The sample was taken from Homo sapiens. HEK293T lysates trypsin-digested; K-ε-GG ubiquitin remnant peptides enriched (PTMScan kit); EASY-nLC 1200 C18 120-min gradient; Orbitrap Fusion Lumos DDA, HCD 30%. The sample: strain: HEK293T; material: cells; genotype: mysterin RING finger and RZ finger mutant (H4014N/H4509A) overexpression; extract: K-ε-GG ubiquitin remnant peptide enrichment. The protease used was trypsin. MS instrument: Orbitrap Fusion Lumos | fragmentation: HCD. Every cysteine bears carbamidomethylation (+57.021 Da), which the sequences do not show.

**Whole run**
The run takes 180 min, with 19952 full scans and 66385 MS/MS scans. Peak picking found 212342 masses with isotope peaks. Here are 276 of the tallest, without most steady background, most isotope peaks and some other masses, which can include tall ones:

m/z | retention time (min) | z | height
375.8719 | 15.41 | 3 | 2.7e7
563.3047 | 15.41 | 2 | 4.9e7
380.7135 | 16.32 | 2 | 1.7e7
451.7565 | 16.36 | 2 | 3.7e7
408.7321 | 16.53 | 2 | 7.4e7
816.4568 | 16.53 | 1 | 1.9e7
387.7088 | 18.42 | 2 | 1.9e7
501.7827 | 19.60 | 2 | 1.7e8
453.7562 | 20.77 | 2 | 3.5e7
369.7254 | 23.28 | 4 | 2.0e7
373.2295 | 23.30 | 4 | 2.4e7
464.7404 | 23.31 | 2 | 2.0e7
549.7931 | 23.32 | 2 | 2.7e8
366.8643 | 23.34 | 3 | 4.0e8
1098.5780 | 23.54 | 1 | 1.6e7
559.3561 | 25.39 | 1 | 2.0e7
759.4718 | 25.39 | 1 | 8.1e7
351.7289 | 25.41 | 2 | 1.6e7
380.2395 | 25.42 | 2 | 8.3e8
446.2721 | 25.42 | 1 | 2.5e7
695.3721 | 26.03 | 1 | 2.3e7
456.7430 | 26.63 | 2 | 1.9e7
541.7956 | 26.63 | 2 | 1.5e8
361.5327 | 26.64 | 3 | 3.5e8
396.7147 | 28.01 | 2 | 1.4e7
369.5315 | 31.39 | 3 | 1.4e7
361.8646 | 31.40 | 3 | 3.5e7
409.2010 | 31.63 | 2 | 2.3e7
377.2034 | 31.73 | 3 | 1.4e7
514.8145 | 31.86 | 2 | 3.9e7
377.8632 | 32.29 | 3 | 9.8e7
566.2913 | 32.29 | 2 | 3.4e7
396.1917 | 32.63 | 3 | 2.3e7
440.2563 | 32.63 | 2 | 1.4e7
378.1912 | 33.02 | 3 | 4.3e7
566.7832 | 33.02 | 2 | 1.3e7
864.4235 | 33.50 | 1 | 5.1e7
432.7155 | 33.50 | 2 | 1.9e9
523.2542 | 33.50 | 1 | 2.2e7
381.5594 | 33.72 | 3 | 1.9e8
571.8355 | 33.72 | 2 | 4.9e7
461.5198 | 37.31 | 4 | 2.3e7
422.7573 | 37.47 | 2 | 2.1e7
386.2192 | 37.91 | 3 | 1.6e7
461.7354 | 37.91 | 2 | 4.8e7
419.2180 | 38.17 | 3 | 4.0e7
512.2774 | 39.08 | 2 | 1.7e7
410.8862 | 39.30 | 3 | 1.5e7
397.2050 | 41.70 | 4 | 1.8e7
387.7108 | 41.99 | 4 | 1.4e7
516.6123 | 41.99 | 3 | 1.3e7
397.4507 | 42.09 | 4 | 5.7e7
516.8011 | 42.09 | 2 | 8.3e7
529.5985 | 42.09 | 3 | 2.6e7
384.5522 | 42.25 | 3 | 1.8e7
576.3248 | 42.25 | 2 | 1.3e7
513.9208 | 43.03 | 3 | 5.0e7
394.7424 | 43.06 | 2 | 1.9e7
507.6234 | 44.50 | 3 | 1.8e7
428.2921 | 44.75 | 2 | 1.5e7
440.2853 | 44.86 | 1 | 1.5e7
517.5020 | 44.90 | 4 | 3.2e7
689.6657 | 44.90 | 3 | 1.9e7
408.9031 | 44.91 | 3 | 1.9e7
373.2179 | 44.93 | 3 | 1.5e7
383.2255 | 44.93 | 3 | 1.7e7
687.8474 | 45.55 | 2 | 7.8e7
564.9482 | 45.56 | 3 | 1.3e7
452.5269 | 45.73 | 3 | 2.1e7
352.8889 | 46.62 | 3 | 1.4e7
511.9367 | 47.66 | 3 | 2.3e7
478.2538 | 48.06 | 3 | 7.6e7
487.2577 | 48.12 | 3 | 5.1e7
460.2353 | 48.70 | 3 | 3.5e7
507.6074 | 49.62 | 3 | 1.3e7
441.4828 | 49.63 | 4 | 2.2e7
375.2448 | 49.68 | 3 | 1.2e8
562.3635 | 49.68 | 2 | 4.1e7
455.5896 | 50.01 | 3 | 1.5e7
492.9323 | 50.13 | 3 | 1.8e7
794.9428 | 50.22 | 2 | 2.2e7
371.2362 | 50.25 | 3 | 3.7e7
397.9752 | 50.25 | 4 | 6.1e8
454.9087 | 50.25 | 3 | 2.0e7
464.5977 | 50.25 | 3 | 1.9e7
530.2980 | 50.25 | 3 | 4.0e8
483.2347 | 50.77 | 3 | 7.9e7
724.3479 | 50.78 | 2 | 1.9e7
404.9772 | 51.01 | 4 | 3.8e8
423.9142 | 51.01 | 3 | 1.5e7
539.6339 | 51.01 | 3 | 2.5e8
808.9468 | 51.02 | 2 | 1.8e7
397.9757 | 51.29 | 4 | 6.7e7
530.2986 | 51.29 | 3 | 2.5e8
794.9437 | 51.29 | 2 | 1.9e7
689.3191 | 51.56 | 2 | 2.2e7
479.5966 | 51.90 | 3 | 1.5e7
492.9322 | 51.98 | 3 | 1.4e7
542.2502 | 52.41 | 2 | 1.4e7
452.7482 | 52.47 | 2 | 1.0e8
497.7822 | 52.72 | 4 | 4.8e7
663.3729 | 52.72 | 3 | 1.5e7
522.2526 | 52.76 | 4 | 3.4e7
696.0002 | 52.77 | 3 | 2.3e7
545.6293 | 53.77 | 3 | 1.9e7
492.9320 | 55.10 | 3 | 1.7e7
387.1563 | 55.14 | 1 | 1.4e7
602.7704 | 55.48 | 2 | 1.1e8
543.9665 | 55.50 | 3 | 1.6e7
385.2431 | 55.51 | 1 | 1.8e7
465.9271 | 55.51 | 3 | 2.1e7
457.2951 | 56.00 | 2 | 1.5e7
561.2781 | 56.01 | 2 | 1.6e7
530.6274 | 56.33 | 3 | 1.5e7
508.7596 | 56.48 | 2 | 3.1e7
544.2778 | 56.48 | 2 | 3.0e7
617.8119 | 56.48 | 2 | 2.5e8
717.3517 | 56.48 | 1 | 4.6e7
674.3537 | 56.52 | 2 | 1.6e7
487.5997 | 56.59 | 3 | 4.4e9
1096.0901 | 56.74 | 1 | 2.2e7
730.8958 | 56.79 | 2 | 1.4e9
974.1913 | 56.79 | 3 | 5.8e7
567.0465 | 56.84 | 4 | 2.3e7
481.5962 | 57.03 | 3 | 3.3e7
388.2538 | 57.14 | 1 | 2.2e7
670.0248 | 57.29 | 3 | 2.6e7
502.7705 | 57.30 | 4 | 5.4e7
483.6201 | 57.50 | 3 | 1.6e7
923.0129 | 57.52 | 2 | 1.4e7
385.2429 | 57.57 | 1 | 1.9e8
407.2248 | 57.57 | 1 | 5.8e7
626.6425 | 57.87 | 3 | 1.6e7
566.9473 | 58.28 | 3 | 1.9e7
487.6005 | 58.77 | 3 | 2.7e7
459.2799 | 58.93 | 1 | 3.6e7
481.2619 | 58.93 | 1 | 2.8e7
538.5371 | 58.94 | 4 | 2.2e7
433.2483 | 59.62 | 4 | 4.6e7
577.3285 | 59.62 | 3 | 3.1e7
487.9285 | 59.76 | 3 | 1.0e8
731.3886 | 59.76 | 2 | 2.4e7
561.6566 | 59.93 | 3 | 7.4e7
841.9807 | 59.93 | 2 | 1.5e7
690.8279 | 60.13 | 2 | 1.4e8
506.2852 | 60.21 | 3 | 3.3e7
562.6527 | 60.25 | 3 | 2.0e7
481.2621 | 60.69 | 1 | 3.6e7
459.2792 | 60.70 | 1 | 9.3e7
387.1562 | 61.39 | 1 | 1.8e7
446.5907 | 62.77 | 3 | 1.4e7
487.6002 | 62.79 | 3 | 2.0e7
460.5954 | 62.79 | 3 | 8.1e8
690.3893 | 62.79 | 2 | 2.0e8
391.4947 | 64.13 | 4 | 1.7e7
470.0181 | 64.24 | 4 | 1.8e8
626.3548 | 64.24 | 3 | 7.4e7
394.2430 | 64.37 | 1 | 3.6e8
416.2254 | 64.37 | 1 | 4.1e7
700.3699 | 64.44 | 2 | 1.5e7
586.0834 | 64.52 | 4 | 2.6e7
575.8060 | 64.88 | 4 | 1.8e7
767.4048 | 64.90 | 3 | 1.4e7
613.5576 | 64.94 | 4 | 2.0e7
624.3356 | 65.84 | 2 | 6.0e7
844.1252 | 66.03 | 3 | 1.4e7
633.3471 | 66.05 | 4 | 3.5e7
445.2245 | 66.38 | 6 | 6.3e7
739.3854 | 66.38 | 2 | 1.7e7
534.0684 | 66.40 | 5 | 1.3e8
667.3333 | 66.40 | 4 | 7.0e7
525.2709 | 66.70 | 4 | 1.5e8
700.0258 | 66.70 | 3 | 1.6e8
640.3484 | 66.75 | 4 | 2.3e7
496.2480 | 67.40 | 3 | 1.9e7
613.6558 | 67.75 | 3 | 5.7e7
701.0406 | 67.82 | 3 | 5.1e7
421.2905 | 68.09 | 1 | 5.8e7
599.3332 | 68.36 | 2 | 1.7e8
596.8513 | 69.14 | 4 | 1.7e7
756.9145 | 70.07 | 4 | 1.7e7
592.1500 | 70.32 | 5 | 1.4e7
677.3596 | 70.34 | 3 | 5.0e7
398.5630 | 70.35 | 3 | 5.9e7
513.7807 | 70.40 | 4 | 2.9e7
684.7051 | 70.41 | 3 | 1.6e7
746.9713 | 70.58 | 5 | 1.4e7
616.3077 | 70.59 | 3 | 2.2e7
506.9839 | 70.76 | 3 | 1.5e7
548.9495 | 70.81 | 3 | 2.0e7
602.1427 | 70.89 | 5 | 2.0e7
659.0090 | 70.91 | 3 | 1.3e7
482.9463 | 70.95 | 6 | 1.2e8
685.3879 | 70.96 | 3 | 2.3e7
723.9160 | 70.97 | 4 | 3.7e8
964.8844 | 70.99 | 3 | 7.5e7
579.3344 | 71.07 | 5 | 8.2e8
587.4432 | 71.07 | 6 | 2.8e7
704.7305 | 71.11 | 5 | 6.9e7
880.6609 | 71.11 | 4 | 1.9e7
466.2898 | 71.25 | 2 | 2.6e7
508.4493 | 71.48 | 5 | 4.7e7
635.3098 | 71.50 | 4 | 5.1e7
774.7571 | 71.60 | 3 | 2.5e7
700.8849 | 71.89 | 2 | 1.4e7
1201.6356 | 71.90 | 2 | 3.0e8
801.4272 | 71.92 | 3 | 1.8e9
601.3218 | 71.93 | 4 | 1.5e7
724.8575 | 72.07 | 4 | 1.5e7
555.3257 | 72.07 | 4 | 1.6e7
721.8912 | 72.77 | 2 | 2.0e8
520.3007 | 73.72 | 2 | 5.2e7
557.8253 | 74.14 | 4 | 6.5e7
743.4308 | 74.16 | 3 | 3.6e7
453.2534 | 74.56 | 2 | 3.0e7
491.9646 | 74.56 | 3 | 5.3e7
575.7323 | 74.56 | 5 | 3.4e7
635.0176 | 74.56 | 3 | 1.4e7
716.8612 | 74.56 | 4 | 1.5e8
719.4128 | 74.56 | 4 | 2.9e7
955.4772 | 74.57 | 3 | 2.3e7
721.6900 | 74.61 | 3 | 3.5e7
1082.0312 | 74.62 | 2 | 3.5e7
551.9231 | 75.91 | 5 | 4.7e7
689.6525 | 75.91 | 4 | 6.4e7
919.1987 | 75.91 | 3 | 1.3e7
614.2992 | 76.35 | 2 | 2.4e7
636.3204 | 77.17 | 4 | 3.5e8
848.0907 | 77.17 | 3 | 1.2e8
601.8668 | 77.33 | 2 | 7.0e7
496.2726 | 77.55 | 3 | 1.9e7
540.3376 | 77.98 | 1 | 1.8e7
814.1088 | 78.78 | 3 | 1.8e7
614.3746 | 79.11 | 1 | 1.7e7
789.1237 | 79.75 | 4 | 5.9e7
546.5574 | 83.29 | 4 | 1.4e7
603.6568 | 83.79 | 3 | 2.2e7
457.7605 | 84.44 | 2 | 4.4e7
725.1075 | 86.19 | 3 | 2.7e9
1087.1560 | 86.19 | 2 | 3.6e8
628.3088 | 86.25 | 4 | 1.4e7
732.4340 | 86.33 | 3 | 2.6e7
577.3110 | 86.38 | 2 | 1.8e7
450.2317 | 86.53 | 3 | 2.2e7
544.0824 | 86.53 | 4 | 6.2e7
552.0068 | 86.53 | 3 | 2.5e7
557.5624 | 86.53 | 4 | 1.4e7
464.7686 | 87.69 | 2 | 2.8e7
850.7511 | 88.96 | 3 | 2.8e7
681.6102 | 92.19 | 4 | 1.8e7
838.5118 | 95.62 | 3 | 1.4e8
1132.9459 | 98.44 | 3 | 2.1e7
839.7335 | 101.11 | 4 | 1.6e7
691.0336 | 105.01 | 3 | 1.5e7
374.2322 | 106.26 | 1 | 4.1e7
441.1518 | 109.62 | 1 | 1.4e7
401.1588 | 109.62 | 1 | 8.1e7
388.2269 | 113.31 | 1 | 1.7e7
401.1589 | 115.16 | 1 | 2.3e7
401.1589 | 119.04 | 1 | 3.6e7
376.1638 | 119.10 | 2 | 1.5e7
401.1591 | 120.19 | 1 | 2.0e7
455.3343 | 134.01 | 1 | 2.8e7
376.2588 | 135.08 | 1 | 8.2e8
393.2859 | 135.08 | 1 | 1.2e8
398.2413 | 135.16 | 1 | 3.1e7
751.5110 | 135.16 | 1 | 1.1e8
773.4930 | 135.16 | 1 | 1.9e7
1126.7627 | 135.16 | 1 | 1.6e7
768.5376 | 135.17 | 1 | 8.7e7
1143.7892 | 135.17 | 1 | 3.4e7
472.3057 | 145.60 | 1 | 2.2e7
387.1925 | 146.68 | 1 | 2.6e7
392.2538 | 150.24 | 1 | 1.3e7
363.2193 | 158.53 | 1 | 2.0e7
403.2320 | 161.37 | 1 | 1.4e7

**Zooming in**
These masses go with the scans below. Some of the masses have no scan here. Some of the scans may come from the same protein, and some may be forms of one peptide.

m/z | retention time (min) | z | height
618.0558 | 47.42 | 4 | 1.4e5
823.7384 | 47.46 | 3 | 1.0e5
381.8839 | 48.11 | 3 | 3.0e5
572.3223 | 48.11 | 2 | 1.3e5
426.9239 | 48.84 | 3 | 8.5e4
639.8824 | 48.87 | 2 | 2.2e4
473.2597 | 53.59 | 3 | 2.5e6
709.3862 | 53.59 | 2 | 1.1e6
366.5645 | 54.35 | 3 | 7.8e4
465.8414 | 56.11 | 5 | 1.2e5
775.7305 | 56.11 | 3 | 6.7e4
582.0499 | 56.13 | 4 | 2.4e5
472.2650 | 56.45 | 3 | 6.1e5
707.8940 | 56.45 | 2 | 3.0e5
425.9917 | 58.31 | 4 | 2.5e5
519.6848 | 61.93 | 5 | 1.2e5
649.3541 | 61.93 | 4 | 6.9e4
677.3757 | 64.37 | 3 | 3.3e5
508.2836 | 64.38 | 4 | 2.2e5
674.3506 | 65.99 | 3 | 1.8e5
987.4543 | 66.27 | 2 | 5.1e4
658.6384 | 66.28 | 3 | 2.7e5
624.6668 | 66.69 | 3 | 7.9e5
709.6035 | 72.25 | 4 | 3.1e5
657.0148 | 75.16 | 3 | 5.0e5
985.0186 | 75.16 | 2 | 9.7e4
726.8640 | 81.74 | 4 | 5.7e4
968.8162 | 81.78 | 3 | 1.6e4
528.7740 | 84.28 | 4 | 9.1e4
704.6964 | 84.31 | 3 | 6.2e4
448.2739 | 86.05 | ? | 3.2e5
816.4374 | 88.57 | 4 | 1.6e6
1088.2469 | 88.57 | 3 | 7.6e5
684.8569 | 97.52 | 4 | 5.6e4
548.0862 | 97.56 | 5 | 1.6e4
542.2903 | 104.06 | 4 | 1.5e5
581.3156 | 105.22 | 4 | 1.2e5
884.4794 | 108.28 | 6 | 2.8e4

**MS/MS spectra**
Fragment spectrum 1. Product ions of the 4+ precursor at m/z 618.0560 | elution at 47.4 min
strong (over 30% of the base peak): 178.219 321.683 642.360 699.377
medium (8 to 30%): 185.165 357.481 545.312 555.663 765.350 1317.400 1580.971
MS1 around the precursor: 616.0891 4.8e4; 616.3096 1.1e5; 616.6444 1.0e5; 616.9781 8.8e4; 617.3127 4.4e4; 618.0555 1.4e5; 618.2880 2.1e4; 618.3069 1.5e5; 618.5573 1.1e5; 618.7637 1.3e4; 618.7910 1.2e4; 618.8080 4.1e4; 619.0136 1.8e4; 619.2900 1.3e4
Putative IDs:
#1 VLQHYQESDK[GG]GEELGPGNVQK: about even
Source protein: Mitochondrial carrier homolog 2 (MTCH2, Q9Y6C9), if the peptide is right
Fragment ions: 545.312: y5+ | 642.360: y6+ | 321.683: y6++ | 699.377: y7+ | 185.165: a2+

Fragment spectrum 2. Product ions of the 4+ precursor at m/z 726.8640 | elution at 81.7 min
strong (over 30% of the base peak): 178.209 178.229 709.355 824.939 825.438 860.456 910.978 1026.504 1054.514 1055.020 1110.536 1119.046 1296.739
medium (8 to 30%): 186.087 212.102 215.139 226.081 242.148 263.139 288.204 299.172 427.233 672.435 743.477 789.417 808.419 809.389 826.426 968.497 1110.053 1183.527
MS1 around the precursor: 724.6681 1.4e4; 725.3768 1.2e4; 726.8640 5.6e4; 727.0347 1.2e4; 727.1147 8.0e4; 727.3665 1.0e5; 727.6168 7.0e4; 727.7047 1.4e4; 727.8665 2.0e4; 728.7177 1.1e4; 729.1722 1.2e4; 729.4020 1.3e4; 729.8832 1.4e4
Putative IDs:
#1 LQGQLEQGDDTAAERLEK[GG]VYEELR: almost certain
Source protein: ATP-binding cassette sub-family F member 1 (ABCF1, Q8NE71)
Fragment ions: 288.204: y2+ | 709.355: y5+ | 808.419: y6+ | 789.417: y11++ | 824.939: y12++ | 860.456: y13++ | 910.978: y14++ | 968.497: y15++ | 1054.514: y17++ | 242.148: b2+ | 299.172: b3+ | 427.233: b4+ | 1110.053: y18-NH3++ | 186.087: int(QG) | 263.139: int(VY) | 825.438: y12++ 13C | 1055.020: y17++ 13C

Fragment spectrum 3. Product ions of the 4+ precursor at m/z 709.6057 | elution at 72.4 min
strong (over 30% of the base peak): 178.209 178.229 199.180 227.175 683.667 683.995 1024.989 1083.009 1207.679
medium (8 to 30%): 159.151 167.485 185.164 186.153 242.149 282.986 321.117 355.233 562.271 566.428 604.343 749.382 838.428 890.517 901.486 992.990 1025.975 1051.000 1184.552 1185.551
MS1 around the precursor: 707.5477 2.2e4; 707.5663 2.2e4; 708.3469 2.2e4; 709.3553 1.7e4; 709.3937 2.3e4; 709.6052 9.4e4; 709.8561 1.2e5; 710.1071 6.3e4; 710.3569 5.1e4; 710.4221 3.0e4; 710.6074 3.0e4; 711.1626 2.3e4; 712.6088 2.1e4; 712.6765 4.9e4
Putative IDs:
#1 ILAGLGFDPEM[Oxidation]QNRPTQK[GG]FSGGWR: highly likely
Source protein: ATP-binding cassette sub-family F member 1 (ABCF1, Q8NE71)
Fragment ions: 562.271: y5+ | 838.428: y13++ | 1024.989: y16++ | 683.667: y16+++ | 1184.552: y19++ | 227.175: b2+ | 355.233: b4+ | 992.990: y16-CH4SO++ | 199.180: a2+ | 242.149: int(LAG) | 683.995: y16+++ 13C

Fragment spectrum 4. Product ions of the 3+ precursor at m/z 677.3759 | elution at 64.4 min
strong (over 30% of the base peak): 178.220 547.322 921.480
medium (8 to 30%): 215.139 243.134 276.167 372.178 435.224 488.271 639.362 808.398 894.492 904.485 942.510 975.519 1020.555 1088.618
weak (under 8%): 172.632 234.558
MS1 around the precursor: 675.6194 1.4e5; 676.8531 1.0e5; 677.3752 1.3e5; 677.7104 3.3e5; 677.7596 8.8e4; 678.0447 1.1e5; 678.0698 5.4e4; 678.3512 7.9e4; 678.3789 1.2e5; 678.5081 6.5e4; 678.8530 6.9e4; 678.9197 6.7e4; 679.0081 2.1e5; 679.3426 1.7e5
Putative IDs:
#1 LEELKESILADK[GG]SLATR: highly likely
Source protein: 26S proteasome non-ATPase regulatory subunit 10 (PSMD10, O75832)
Fragment ions: 276.167: y2+ | 547.322: y5+ | 904.485: y7+ | 975.519: y8+ | 488.271: y8++ | 1088.618: y9+ | 894.492: y15++ | 243.134: b2+ | 372.178: b3+ | 942.510: b8+ | 215.139: a2+

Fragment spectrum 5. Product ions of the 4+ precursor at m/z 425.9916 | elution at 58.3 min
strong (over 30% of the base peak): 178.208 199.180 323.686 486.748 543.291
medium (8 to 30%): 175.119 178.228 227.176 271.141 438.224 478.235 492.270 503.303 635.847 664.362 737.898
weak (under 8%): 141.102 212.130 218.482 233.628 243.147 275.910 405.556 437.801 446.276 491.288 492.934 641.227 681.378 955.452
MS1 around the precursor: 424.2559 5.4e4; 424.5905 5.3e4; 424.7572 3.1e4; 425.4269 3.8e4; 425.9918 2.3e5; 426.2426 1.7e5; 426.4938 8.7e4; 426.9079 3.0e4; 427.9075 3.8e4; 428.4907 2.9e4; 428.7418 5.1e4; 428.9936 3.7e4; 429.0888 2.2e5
Putative IDs:
#1 IIFK[GG]LPNDSRVER: almost certain
Source protein: FAS-associated factor 2 (FAF2, Q96CS3)
Fragment ions: 175.119: y1+ | 323.686: y5++ | 438.224: y7++ | 486.748: y8++ | 543.291: y9++ | 664.362: y10++ | 737.898: y11++ | 492.270: y11+++ | 227.176: b2+ | 955.452: y8-NH3+ | 478.235: y8-NH3++ | 199.180: a2+ | 503.303: int(IFK[GG])

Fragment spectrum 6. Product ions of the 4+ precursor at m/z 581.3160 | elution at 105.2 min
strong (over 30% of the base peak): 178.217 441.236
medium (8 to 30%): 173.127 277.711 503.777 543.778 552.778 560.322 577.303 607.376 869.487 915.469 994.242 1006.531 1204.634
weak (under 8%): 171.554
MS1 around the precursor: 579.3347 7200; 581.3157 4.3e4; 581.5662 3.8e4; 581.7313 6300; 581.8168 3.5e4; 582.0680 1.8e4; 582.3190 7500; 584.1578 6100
Putative IDs:
#1 RFHFSQSLTVIHDFLFSLK: highly likely
Source protein: FAS-associated factor 2 (FAF2, Q96CS3)
Fragment ions: 607.376: y5+ | 869.487: y7+ | 1006.531: y8+ | 503.777: y8++ | 560.322: y9++ | 441.236: b3+ | 552.778: b9++ | 543.778: b9-H2O++

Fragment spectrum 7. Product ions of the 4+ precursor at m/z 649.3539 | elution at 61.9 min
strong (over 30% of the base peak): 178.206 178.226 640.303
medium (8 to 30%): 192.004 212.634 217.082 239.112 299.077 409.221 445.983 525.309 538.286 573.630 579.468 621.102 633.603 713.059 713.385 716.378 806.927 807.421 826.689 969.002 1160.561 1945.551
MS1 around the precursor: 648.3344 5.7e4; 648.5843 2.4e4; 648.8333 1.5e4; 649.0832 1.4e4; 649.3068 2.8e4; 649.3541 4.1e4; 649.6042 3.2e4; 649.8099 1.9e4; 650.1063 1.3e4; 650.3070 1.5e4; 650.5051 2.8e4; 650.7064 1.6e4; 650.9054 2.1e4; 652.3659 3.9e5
Putative IDs:
#1 SELKPGELKPLSK[GG]EDLGLHAYR: highly likely
Source protein: Protein sprouty homolog 2 (SPRY2, O43597)
Fragment ions: 409.221: y3+ | 716.378: y6+ | 806.927: y13++ | 538.286: y13+++ | 713.059: y18+++ | 217.082: b2+ | 807.421: b21+++

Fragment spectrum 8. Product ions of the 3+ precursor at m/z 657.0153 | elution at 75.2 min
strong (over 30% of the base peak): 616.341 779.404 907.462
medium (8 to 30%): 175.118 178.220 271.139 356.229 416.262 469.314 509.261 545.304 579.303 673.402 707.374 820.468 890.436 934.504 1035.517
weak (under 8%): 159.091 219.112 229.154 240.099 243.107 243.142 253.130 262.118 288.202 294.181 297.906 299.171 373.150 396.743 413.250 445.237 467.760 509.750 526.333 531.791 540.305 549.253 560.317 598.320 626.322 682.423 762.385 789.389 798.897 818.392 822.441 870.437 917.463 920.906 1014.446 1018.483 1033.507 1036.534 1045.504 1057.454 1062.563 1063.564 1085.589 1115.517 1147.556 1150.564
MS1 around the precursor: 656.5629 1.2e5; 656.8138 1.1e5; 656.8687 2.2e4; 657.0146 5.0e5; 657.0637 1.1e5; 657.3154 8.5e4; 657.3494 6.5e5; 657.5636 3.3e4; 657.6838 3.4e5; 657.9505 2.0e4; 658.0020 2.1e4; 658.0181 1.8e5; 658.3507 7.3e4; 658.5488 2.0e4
Putative IDs:
#1 LK[GG]IGFFNQQYAEQLR: almost certain
Source protein: ATP-binding cassette sub-family F member 1 (ABCF1, Q8NE71)
Fragment ions: 175.118: y1+ | 288.202: y2+ | 416.262: y3+ | 545.304: y4+ | 616.341: y5+ | 779.404: y6+ | 907.462: y7+ | 1035.517: y8+ | 356.229: b2+ | 469.314: b3+ | 526.333: b4+ | 673.402: b5+ | 820.468: b6+ | 934.504: b7+ | 467.760: b7++ | 1062.563: b8+ | 531.791: b8++ | 890.436: y7-NH3+ | 509.261: y8-H2O++ | 509.750: y8-NH3++ | 798.897: y13-NH3++ | 243.107: int(NQ) | 262.118: int(FN) | 413.250: int(K[GG]IG) | 560.317: int(K[GG]IGF)

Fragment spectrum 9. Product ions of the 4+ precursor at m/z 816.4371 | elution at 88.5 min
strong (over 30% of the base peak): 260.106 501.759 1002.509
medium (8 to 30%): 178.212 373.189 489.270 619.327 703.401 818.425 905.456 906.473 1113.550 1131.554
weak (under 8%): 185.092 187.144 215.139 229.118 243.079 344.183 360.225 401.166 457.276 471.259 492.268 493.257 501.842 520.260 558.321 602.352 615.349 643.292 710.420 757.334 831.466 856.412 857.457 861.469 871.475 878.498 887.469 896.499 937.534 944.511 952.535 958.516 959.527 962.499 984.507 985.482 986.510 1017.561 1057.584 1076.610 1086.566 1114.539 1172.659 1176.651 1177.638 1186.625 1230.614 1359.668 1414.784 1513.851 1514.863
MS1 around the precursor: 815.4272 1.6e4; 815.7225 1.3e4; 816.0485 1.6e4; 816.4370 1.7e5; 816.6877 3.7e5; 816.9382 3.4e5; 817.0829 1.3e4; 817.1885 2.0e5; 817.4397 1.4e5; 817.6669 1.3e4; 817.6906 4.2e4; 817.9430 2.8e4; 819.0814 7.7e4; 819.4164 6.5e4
Putative IDs:
#1 GGMQIFVKTLTGK[GG]TITLEVEPSDTIENVK: highly likely
Source protein: Polyubiquitin-C (UBC, P0CG48) (or a close relative)
Fragment ions: 360.225: y3+ | 489.270: y4+ | 602.352: y5+ | 703.401: y6+ | 818.425: y7+ | 905.456: y8+ | 1002.509: y9+ | 501.759: y9++ | 1131.554: y10+ | 1230.614: y11+ | 1359.668: y12+ | 861.469: b8+ | 1176.651: b11+ | 952.535: b17++ | 471.259: y4-H2O+ | 984.507: y9-H2O+ | 985.482: y9-NH3+ | 1113.550: y10-H2O+ | 1114.539: y10-NH3+ | 944.511: b9-H2O+ | 1057.584: b10-H2O+ | 185.092: int(PS) | 187.144: int(TL-CO) | 215.139: int(TL) | 229.118: int(EV) | 260.106: int(MQ) | 344.183: int(TLE) | 373.189: int(MQI) | 401.166: int(PSDT) | 457.276: int(K[GG]TI) | 520.260: int(MQIF) | 558.321: int(K[GG]TIT) | 643.292: int(PSDTIE)

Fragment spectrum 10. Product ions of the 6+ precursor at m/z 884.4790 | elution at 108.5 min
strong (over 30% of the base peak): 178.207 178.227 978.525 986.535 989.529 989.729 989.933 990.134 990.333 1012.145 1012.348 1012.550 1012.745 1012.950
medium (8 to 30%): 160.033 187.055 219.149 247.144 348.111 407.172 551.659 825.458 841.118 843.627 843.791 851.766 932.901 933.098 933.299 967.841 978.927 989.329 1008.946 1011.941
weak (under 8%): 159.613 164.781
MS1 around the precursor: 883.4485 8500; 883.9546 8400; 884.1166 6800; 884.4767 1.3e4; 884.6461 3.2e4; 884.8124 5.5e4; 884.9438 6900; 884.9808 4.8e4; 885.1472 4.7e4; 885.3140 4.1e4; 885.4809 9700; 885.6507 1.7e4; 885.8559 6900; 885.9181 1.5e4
Putative IDs: no confident match

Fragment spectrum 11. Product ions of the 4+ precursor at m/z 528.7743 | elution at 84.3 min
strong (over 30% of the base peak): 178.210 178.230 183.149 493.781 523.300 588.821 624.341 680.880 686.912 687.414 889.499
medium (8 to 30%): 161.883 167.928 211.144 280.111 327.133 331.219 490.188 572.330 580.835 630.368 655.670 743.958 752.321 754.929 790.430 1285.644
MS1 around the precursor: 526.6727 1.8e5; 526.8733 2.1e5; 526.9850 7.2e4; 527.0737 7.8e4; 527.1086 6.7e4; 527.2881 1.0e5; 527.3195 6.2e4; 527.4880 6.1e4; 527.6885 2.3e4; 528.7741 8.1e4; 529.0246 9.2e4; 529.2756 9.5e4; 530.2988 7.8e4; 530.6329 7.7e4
Putative IDs:
#1 ENTYPFLAMIMLK[GG]DRR: highly likely
Source protein: FAS-associated factor 2 (FAF2, Q96CS3)
Fragment ions: 331.219: y2+ | 523.300: y7++ | 588.821: y8++ | 624.341: y9++ | 680.880: y10++ | 752.321: b6+ | 327.133: b3-H2O+ | 490.188: b4-H2O+

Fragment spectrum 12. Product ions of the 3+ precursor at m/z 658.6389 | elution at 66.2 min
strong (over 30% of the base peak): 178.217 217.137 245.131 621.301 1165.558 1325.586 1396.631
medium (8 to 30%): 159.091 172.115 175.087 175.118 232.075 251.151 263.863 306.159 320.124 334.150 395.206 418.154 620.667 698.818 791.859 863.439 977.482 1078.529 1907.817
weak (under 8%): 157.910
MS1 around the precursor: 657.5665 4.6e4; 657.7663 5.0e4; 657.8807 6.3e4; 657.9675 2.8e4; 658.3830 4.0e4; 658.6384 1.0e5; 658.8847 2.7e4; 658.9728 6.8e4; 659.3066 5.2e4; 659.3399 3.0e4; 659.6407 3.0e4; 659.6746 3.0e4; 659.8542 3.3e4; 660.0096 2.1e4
Putative IDs:
#1 MLFWACSTNK[GG]PEGYR: almost certain
Source protein: FAS-associated factor 2 (FAF2, Q96CS3)
Fragment ions: 175.118: y1+ | 395.206: y3+ | 621.301: y5+ | 863.439: y6+ | 977.482: y7+ | 1078.529: y8+ | 1165.558: y9+ | 1325.586: y10+ | 1396.631: y11+ | 698.818: y11++ | 791.859: y12++ | 245.131: b2+ | 217.137: a2+ | 232.075: int(AC) | 418.154: int(WAC) | 159.091: immonium W

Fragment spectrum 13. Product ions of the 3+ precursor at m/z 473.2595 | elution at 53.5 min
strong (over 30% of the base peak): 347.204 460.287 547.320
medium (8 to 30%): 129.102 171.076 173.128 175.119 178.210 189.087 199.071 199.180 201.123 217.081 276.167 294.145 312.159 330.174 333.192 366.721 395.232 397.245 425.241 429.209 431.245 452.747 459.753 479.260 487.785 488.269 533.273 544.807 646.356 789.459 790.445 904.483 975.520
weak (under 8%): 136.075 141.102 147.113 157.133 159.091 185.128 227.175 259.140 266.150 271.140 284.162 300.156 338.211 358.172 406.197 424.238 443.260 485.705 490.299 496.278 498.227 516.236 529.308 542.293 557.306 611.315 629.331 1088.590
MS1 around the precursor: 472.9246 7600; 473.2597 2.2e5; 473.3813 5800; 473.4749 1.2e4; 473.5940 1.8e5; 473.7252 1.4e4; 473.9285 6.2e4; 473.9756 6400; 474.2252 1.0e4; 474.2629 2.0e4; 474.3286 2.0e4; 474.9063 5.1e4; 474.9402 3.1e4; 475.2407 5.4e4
Against scan 4, this peptide measures about 612.35 Da lighter. The peaks in common include that scan's y2+, y5+, y7+, y8+ and y8++.
Putative IDs:
#1 ESILADK[GG]SLATR: almost certain
Source protein: 26S proteasome non-ATPase regulatory subunit 10 (PSMD10, O75832)
Fragment ions: 175.119: y1+ | 276.167: y2+ | 347.204: y3+ | 460.287: y4+ | 547.320: y5+ | 789.459: y6+ | 395.232: y6++ | 904.483: y7+ | 452.747: y7++ | 975.520: y8+ | 488.269: y8++ | 544.807: y9++ | 217.081: b2+ | 259.140: y2-NH3+ | 330.174: y3-NH3+ | 443.260: y4-NH3+ | 529.308: y5-H2O+ | 479.260: y8-H2O++ | 199.071: b2-H2O+ | 312.159: b3-H2O+ | 425.241: b4-H2O+ | 496.278: b5-H2O+ | 189.087: a2+ | 157.133: int(LA-CO) | 173.128: int(SI-CO) | 185.128: int(LA) | 199.180: int(IL-CO) | 201.123: int(SI) | 227.175: int(IL) | 300.156: int(LAD) | 358.172: int(DK[GG]) | 429.209: int(ADK[GG]) | 542.293: int(LADK[GG])

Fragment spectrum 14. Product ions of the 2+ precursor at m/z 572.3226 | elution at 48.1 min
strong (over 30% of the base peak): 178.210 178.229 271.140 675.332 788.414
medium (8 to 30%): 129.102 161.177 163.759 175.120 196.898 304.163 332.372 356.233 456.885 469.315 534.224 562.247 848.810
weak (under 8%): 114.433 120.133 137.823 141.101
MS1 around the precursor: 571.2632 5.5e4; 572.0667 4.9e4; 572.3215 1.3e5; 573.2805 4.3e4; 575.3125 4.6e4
Putative IDs:
#1 LK[GG]LLEEER: almost certain
Source protein: ATP-binding cassette sub-family F member 1 (ABCF1, Q8NE71)
Fragment ions: 175.120: y1+ | 304.163: y2+ | 562.247: y4+ | 675.332: y5+ | 788.414: y6+ | 356.233: b2+ | 469.315: b3+

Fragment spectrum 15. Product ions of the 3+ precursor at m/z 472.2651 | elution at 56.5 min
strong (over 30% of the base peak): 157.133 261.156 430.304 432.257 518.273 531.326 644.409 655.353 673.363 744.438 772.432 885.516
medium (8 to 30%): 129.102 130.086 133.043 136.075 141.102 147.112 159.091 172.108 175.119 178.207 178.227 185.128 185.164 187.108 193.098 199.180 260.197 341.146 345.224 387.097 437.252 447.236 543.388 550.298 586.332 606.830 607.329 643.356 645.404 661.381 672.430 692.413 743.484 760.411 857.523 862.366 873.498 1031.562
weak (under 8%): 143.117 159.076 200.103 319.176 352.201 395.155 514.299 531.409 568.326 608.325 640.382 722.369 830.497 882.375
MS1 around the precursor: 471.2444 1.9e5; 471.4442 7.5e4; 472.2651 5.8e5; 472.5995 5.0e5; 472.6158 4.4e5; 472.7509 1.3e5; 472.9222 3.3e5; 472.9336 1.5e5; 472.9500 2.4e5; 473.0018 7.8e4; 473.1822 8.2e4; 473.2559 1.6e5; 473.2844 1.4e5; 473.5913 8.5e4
Putative IDs:
#1 ALQASALK[GG]AWGGK: almost certain
Source protein: Fructose-bisphosphate aldolase A (ALDOA, P04075)
Fragment ions: 147.112: y1+ | 261.156: y3+ | 447.236: y4+ | 518.273: y5+ | 760.411: y6+ | 873.498: y7+ | 437.252: y7++ | 1031.562: y9+ | 185.128: b2+ | 129.102: y1-H2O+ | 130.086: y1-NH3+ | 187.108: y2-NH3+ | 606.830: y11-H2O++ | 157.133: a2+ | 514.299: int(SALK[GG]) | 159.091: immonium W | 607.329: y11-H2O++ 13C

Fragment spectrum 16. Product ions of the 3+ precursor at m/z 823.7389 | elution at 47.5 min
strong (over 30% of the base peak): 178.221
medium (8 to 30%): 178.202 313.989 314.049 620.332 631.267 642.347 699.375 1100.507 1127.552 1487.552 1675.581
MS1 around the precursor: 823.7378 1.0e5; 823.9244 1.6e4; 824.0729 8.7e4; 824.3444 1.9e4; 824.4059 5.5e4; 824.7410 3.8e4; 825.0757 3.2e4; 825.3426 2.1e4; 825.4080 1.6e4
Putative IDs:
#1 VLQHYQESDK[GG]GEELGPGNVQK: about even
Source protein: Mitochondrial carrier homolog 2 (MTCH2, Q9Y6C9), if the peptide is right
Fragment ions: 642.347: y6+ | 699.375: y7+ | 1127.552: y11+ | 1100.507: b9+

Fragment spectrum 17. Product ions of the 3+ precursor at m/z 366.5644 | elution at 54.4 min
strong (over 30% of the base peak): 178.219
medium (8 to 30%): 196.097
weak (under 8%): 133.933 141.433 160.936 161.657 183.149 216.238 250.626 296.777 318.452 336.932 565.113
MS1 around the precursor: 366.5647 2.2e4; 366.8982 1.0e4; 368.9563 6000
Putative IDs: not identified

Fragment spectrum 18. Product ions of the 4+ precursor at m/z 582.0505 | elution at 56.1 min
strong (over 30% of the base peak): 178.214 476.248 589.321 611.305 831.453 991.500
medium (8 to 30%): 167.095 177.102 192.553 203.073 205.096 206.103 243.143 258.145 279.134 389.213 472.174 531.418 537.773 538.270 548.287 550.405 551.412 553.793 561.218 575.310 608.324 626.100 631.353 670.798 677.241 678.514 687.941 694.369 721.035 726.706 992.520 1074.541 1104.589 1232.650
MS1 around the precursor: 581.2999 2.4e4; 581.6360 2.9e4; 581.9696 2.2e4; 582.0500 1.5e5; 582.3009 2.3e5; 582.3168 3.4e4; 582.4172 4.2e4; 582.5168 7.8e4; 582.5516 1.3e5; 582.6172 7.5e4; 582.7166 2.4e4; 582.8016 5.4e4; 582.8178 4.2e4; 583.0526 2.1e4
Putative IDs:
#1 FGLESHAHTIQICK[GG]LSGGQK: highly likely
Source protein: ATP-binding cassette sub-family F member 1 (ABCF1, Q8NE71)
Fragment ions: 389.213: y4+ | 476.248: y5+ | 589.321: y6+ | 831.453: y7+ | 991.500: y8+ | 1104.589: y9+ | 1232.650: y10+ | 726.706: y19+++ | 205.096: b2+ | 611.305: b11++ | 258.145: y2-NH3+ | 538.270: b10-H2O++ | 177.102: a2+

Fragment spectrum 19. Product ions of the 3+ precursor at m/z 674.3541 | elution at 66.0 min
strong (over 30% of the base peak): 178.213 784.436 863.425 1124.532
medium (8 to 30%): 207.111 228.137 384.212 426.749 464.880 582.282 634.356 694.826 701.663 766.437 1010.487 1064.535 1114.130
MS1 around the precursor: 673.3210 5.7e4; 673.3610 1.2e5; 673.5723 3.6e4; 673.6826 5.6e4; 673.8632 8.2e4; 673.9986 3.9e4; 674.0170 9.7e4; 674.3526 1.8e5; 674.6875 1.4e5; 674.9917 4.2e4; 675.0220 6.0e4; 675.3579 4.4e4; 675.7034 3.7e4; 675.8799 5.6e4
Putative IDs:
#1 LK[GG]NINSINFDNPVYQK: highly likely
Source protein: Low-density lipoprotein receptor (LDLR, P01130)
Fragment ions: 634.356: y5+ | 863.425: y7+ | 1010.487: y8+ | 1124.532: y9+ | 784.436: b6+ | 384.212: b6-NH3++

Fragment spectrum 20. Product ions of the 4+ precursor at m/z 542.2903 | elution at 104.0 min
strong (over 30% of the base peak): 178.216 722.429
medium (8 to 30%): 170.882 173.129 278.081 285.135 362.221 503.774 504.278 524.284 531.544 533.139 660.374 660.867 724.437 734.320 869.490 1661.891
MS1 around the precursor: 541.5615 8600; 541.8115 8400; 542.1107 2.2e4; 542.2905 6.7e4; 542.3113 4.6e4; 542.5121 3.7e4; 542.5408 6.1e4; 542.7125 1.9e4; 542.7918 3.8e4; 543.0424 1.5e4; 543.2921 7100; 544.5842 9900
Against scan 6, the neutral mass is about 156.10 Da lighter. Shared peaks include that scan's y7+ and y8++. Shifted by that mass: that scan's b3+ to 285.135 (b2+ here).
Putative IDs:
#1 FHFSQSLTVIHDFLFSLK: highly likely
Source protein: FAS-associated factor 2 (FAF2, Q96CS3)
Fragment ions: 869.490: y7+ | 503.774: y8++ | 660.374: y11++ | 285.135: b2+ | 734.320: b6+ | 504.278: y8++ 13C

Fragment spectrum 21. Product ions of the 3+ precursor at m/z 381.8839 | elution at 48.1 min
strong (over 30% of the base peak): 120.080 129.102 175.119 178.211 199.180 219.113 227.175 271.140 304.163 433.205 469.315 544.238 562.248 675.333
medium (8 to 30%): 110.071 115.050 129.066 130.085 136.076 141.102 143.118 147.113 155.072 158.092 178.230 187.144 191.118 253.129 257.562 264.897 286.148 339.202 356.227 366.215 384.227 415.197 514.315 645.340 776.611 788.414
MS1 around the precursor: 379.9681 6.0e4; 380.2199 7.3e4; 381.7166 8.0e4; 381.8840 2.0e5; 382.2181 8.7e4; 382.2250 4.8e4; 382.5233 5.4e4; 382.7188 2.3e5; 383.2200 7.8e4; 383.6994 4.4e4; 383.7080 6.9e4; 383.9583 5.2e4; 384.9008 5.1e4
Same neutral mass as scan 14, in a different charge state and at about the same time. Shared peaks include scan 14's b2+, b3+, y1+, y2+, y4+, y5+ and y6+.
Putative IDs:
#1 LK[GG]LLEEER: almost certain
Source protein: ATP-binding cassette sub-family F member 1 (ABCF1, Q8NE71)
Fragment ions: 175.119: y1+ | 304.163: y2+ | 433.205: y3+ | 562.248: y4+ | 675.333: y5+ | 788.414: y6+ | 356.227: b2+ | 469.315: b3+ | 158.092: y1-NH3+ | 286.148: y2-H2O+ | 415.197: y3-H2O+ | 544.238: y4-H2O+ | 339.202: b2-NH3+ | 199.180: int(LL-CO) | 227.175: int(LL)

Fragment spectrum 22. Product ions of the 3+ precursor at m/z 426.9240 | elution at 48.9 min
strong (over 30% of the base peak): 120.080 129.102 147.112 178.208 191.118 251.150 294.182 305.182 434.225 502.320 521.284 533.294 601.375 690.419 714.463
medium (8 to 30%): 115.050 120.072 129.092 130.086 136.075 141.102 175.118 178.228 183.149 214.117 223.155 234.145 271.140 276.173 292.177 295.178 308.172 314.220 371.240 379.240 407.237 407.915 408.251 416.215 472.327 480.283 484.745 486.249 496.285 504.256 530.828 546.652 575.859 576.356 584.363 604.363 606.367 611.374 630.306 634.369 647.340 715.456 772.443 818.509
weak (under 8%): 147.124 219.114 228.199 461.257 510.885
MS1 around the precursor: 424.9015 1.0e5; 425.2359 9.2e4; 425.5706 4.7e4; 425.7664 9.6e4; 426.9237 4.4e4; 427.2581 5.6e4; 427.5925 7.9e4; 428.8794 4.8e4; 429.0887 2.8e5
Putative IDs:
#1 AFK[GG]KPLSVFK: highly likely
#2 AFKK[GG]PLSVFK: less likely
Source protein: Motile sperm domain-containing protein 2 (MOSPD2, Q8NHP6)
Fragment ions (top candidate): 147.112: y1+ | 294.182: y2+ | 480.283: y4+ | 690.419: y6+ | 818.509: y7+ | 530.828: y8++ | 604.363: y9++ | 219.114: b2+ | 461.257: b3+ | 295.178: b4++ | 129.102: y1-H2O+ | 130.086: y1-NH3+ | 276.173: y2-H2O+ | 191.118: a2+ | 120.080: immonium F

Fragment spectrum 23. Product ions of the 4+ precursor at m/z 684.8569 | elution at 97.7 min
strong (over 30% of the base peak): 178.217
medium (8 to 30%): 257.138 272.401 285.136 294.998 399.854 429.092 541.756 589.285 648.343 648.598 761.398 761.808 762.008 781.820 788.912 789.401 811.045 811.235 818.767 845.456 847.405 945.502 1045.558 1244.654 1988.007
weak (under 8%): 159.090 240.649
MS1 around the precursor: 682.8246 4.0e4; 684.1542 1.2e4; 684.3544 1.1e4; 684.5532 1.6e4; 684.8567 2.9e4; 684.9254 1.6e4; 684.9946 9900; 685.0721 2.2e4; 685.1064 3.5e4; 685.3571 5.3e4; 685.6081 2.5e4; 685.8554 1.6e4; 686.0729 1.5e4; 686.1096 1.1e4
Against scan 20, this peptide measures about 570.27 Da heavier. The peaks in common include scan 20's b2+. Moved by the same mass, divided by the ion's charge: that scan's y8++ to 788.912 (y13++ here), y11++ to 945.502 (y16++ here).
Putative IDs:
#1 FHFSQSLTVIHDFLFSLKESPEK: highly likely
Source protein: FAS-associated factor 2 (FAF2, Q96CS3)
Fragment ions: 589.285: y5+ | 788.912: y13++ | 845.456: y14++ | 945.502: y16++ | 1045.558: y18++ | 285.136: b2+ | 847.405: b7+ | 257.138: a2+

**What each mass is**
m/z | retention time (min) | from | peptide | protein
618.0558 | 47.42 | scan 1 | VLQHYQESDK[GG]GEELGPGNVQK (uncertain) | MTCH2, if the peptide is right
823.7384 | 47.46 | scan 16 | VLQHYQESDK[GG]GEELGPGNVQK (uncertain) | MTCH2, if the peptide is right
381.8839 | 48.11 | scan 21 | LK[GG]LLEEER | ABCF1
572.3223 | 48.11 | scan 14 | LK[GG]LLEEER | ABCF1
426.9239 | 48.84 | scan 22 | AFK[GG]KPLSVFK (site uncertain) | MOSPD2
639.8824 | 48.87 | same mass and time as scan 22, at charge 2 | AFK[GG]KPLSVFK (site uncertain) | MOSPD2
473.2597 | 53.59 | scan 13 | ESILADK[GG]SLATR | PSMD10
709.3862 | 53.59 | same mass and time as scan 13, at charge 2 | ESILADK[GG]SLATR | PSMD10
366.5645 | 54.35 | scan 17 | not assigned | -
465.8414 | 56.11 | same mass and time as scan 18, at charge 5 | FGLESHAHTIQICK[GG]LSGGQK | ABCF1
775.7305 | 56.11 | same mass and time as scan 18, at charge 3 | FGLESHAHTIQICK[GG]LSGGQK | ABCF1
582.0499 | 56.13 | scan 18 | FGLESHAHTIQICK[GG]LSGGQK | ABCF1
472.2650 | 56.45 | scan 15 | ALQASALK[GG]AWGGK | ALDOA
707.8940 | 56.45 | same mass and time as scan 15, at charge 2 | ALQASALK[GG]AWGGK | ALDOA
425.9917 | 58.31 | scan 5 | IIFK[GG]LPNDSRVER | FAF2
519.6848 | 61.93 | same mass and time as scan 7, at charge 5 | SELKPGELKPLSK[GG]EDLGLHAYR | SPRY2
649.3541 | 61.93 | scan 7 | SELKPGELKPLSK[GG]EDLGLHAYR | SPRY2
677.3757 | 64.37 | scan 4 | LEELKESILADK[GG]SLATR | PSMD10
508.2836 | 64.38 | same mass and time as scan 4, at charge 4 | LEELKESILADK[GG]SLATR | PSMD10
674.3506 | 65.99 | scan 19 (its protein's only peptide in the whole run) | LK[GG]NINSINFDNPVYQK | LDLR (rests on one peptide)
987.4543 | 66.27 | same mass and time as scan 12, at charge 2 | MLFWACSTNK[GG]PEGYR | FAF2
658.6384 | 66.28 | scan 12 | MLFWACSTNK[GG]PEGYR | FAF2
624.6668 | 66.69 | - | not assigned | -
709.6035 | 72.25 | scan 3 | ILAGLGFDPEM[Oxidation]QNRPTQK[GG]FSGGWR | ABCF1
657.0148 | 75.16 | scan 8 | LK[GG]IGFFNQQYAEQLR | ABCF1
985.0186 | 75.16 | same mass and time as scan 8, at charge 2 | LK[GG]IGFFNQQYAEQLR | ABCF1
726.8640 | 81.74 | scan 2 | LQGQLEQGDDTAAERLEK[GG]VYEELR | ABCF1
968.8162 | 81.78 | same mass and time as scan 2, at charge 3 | LQGQLEQGDDTAAERLEK[GG]VYEELR | ABCF1
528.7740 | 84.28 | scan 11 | ENTYPFLAMIMLK[GG]DRR | FAF2
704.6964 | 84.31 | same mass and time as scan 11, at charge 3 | ENTYPFLAMIMLK[GG]DRR | FAF2
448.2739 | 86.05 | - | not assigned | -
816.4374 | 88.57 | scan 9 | GGMQIFVKTLTGK[GG]TITLEVEPSDTIENVK | UBC (or a close relative)
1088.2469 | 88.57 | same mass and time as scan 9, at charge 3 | GGMQIFVKTLTGK[GG]TITLEVEPSDTIENVK | UBC (or a close relative)
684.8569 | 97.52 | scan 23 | FHFSQSLTVIHDFLFSLKESPEK | FAF2
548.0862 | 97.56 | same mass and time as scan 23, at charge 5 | FHFSQSLTVIHDFLFSLKESPEK | FAF2
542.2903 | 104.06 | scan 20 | FHFSQSLTVIHDFLFSLK | FAF2
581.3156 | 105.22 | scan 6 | RFHFSQSLTVIHDFLFSLK | FAF2
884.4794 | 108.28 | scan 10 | not assigned | -

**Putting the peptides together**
- Scans 2, 3, 8, 14, 18 and 21: 5 peptides of ATP-binding cassette sub-family F member 1 (ABCF1, Q8NE71). These scans cover residues 388-395, 397-420, 434-457, 688-702 and 729-748 of its 845 residues.
- Scans 4 and 13: 2 peptides of 26S proteasome non-ATPase regulatory subunit 10 (PSMD10, O75832). These scans cover residues 19-35 of its 226 residues.
- Scans 5, 6, 11, 12, 20 and 23: 6 peptides of FAS-associated factor 2 (FAF2, Q96CS3). These scans cover residues 206-220, 227-242 and 364-400 of its 445 residues.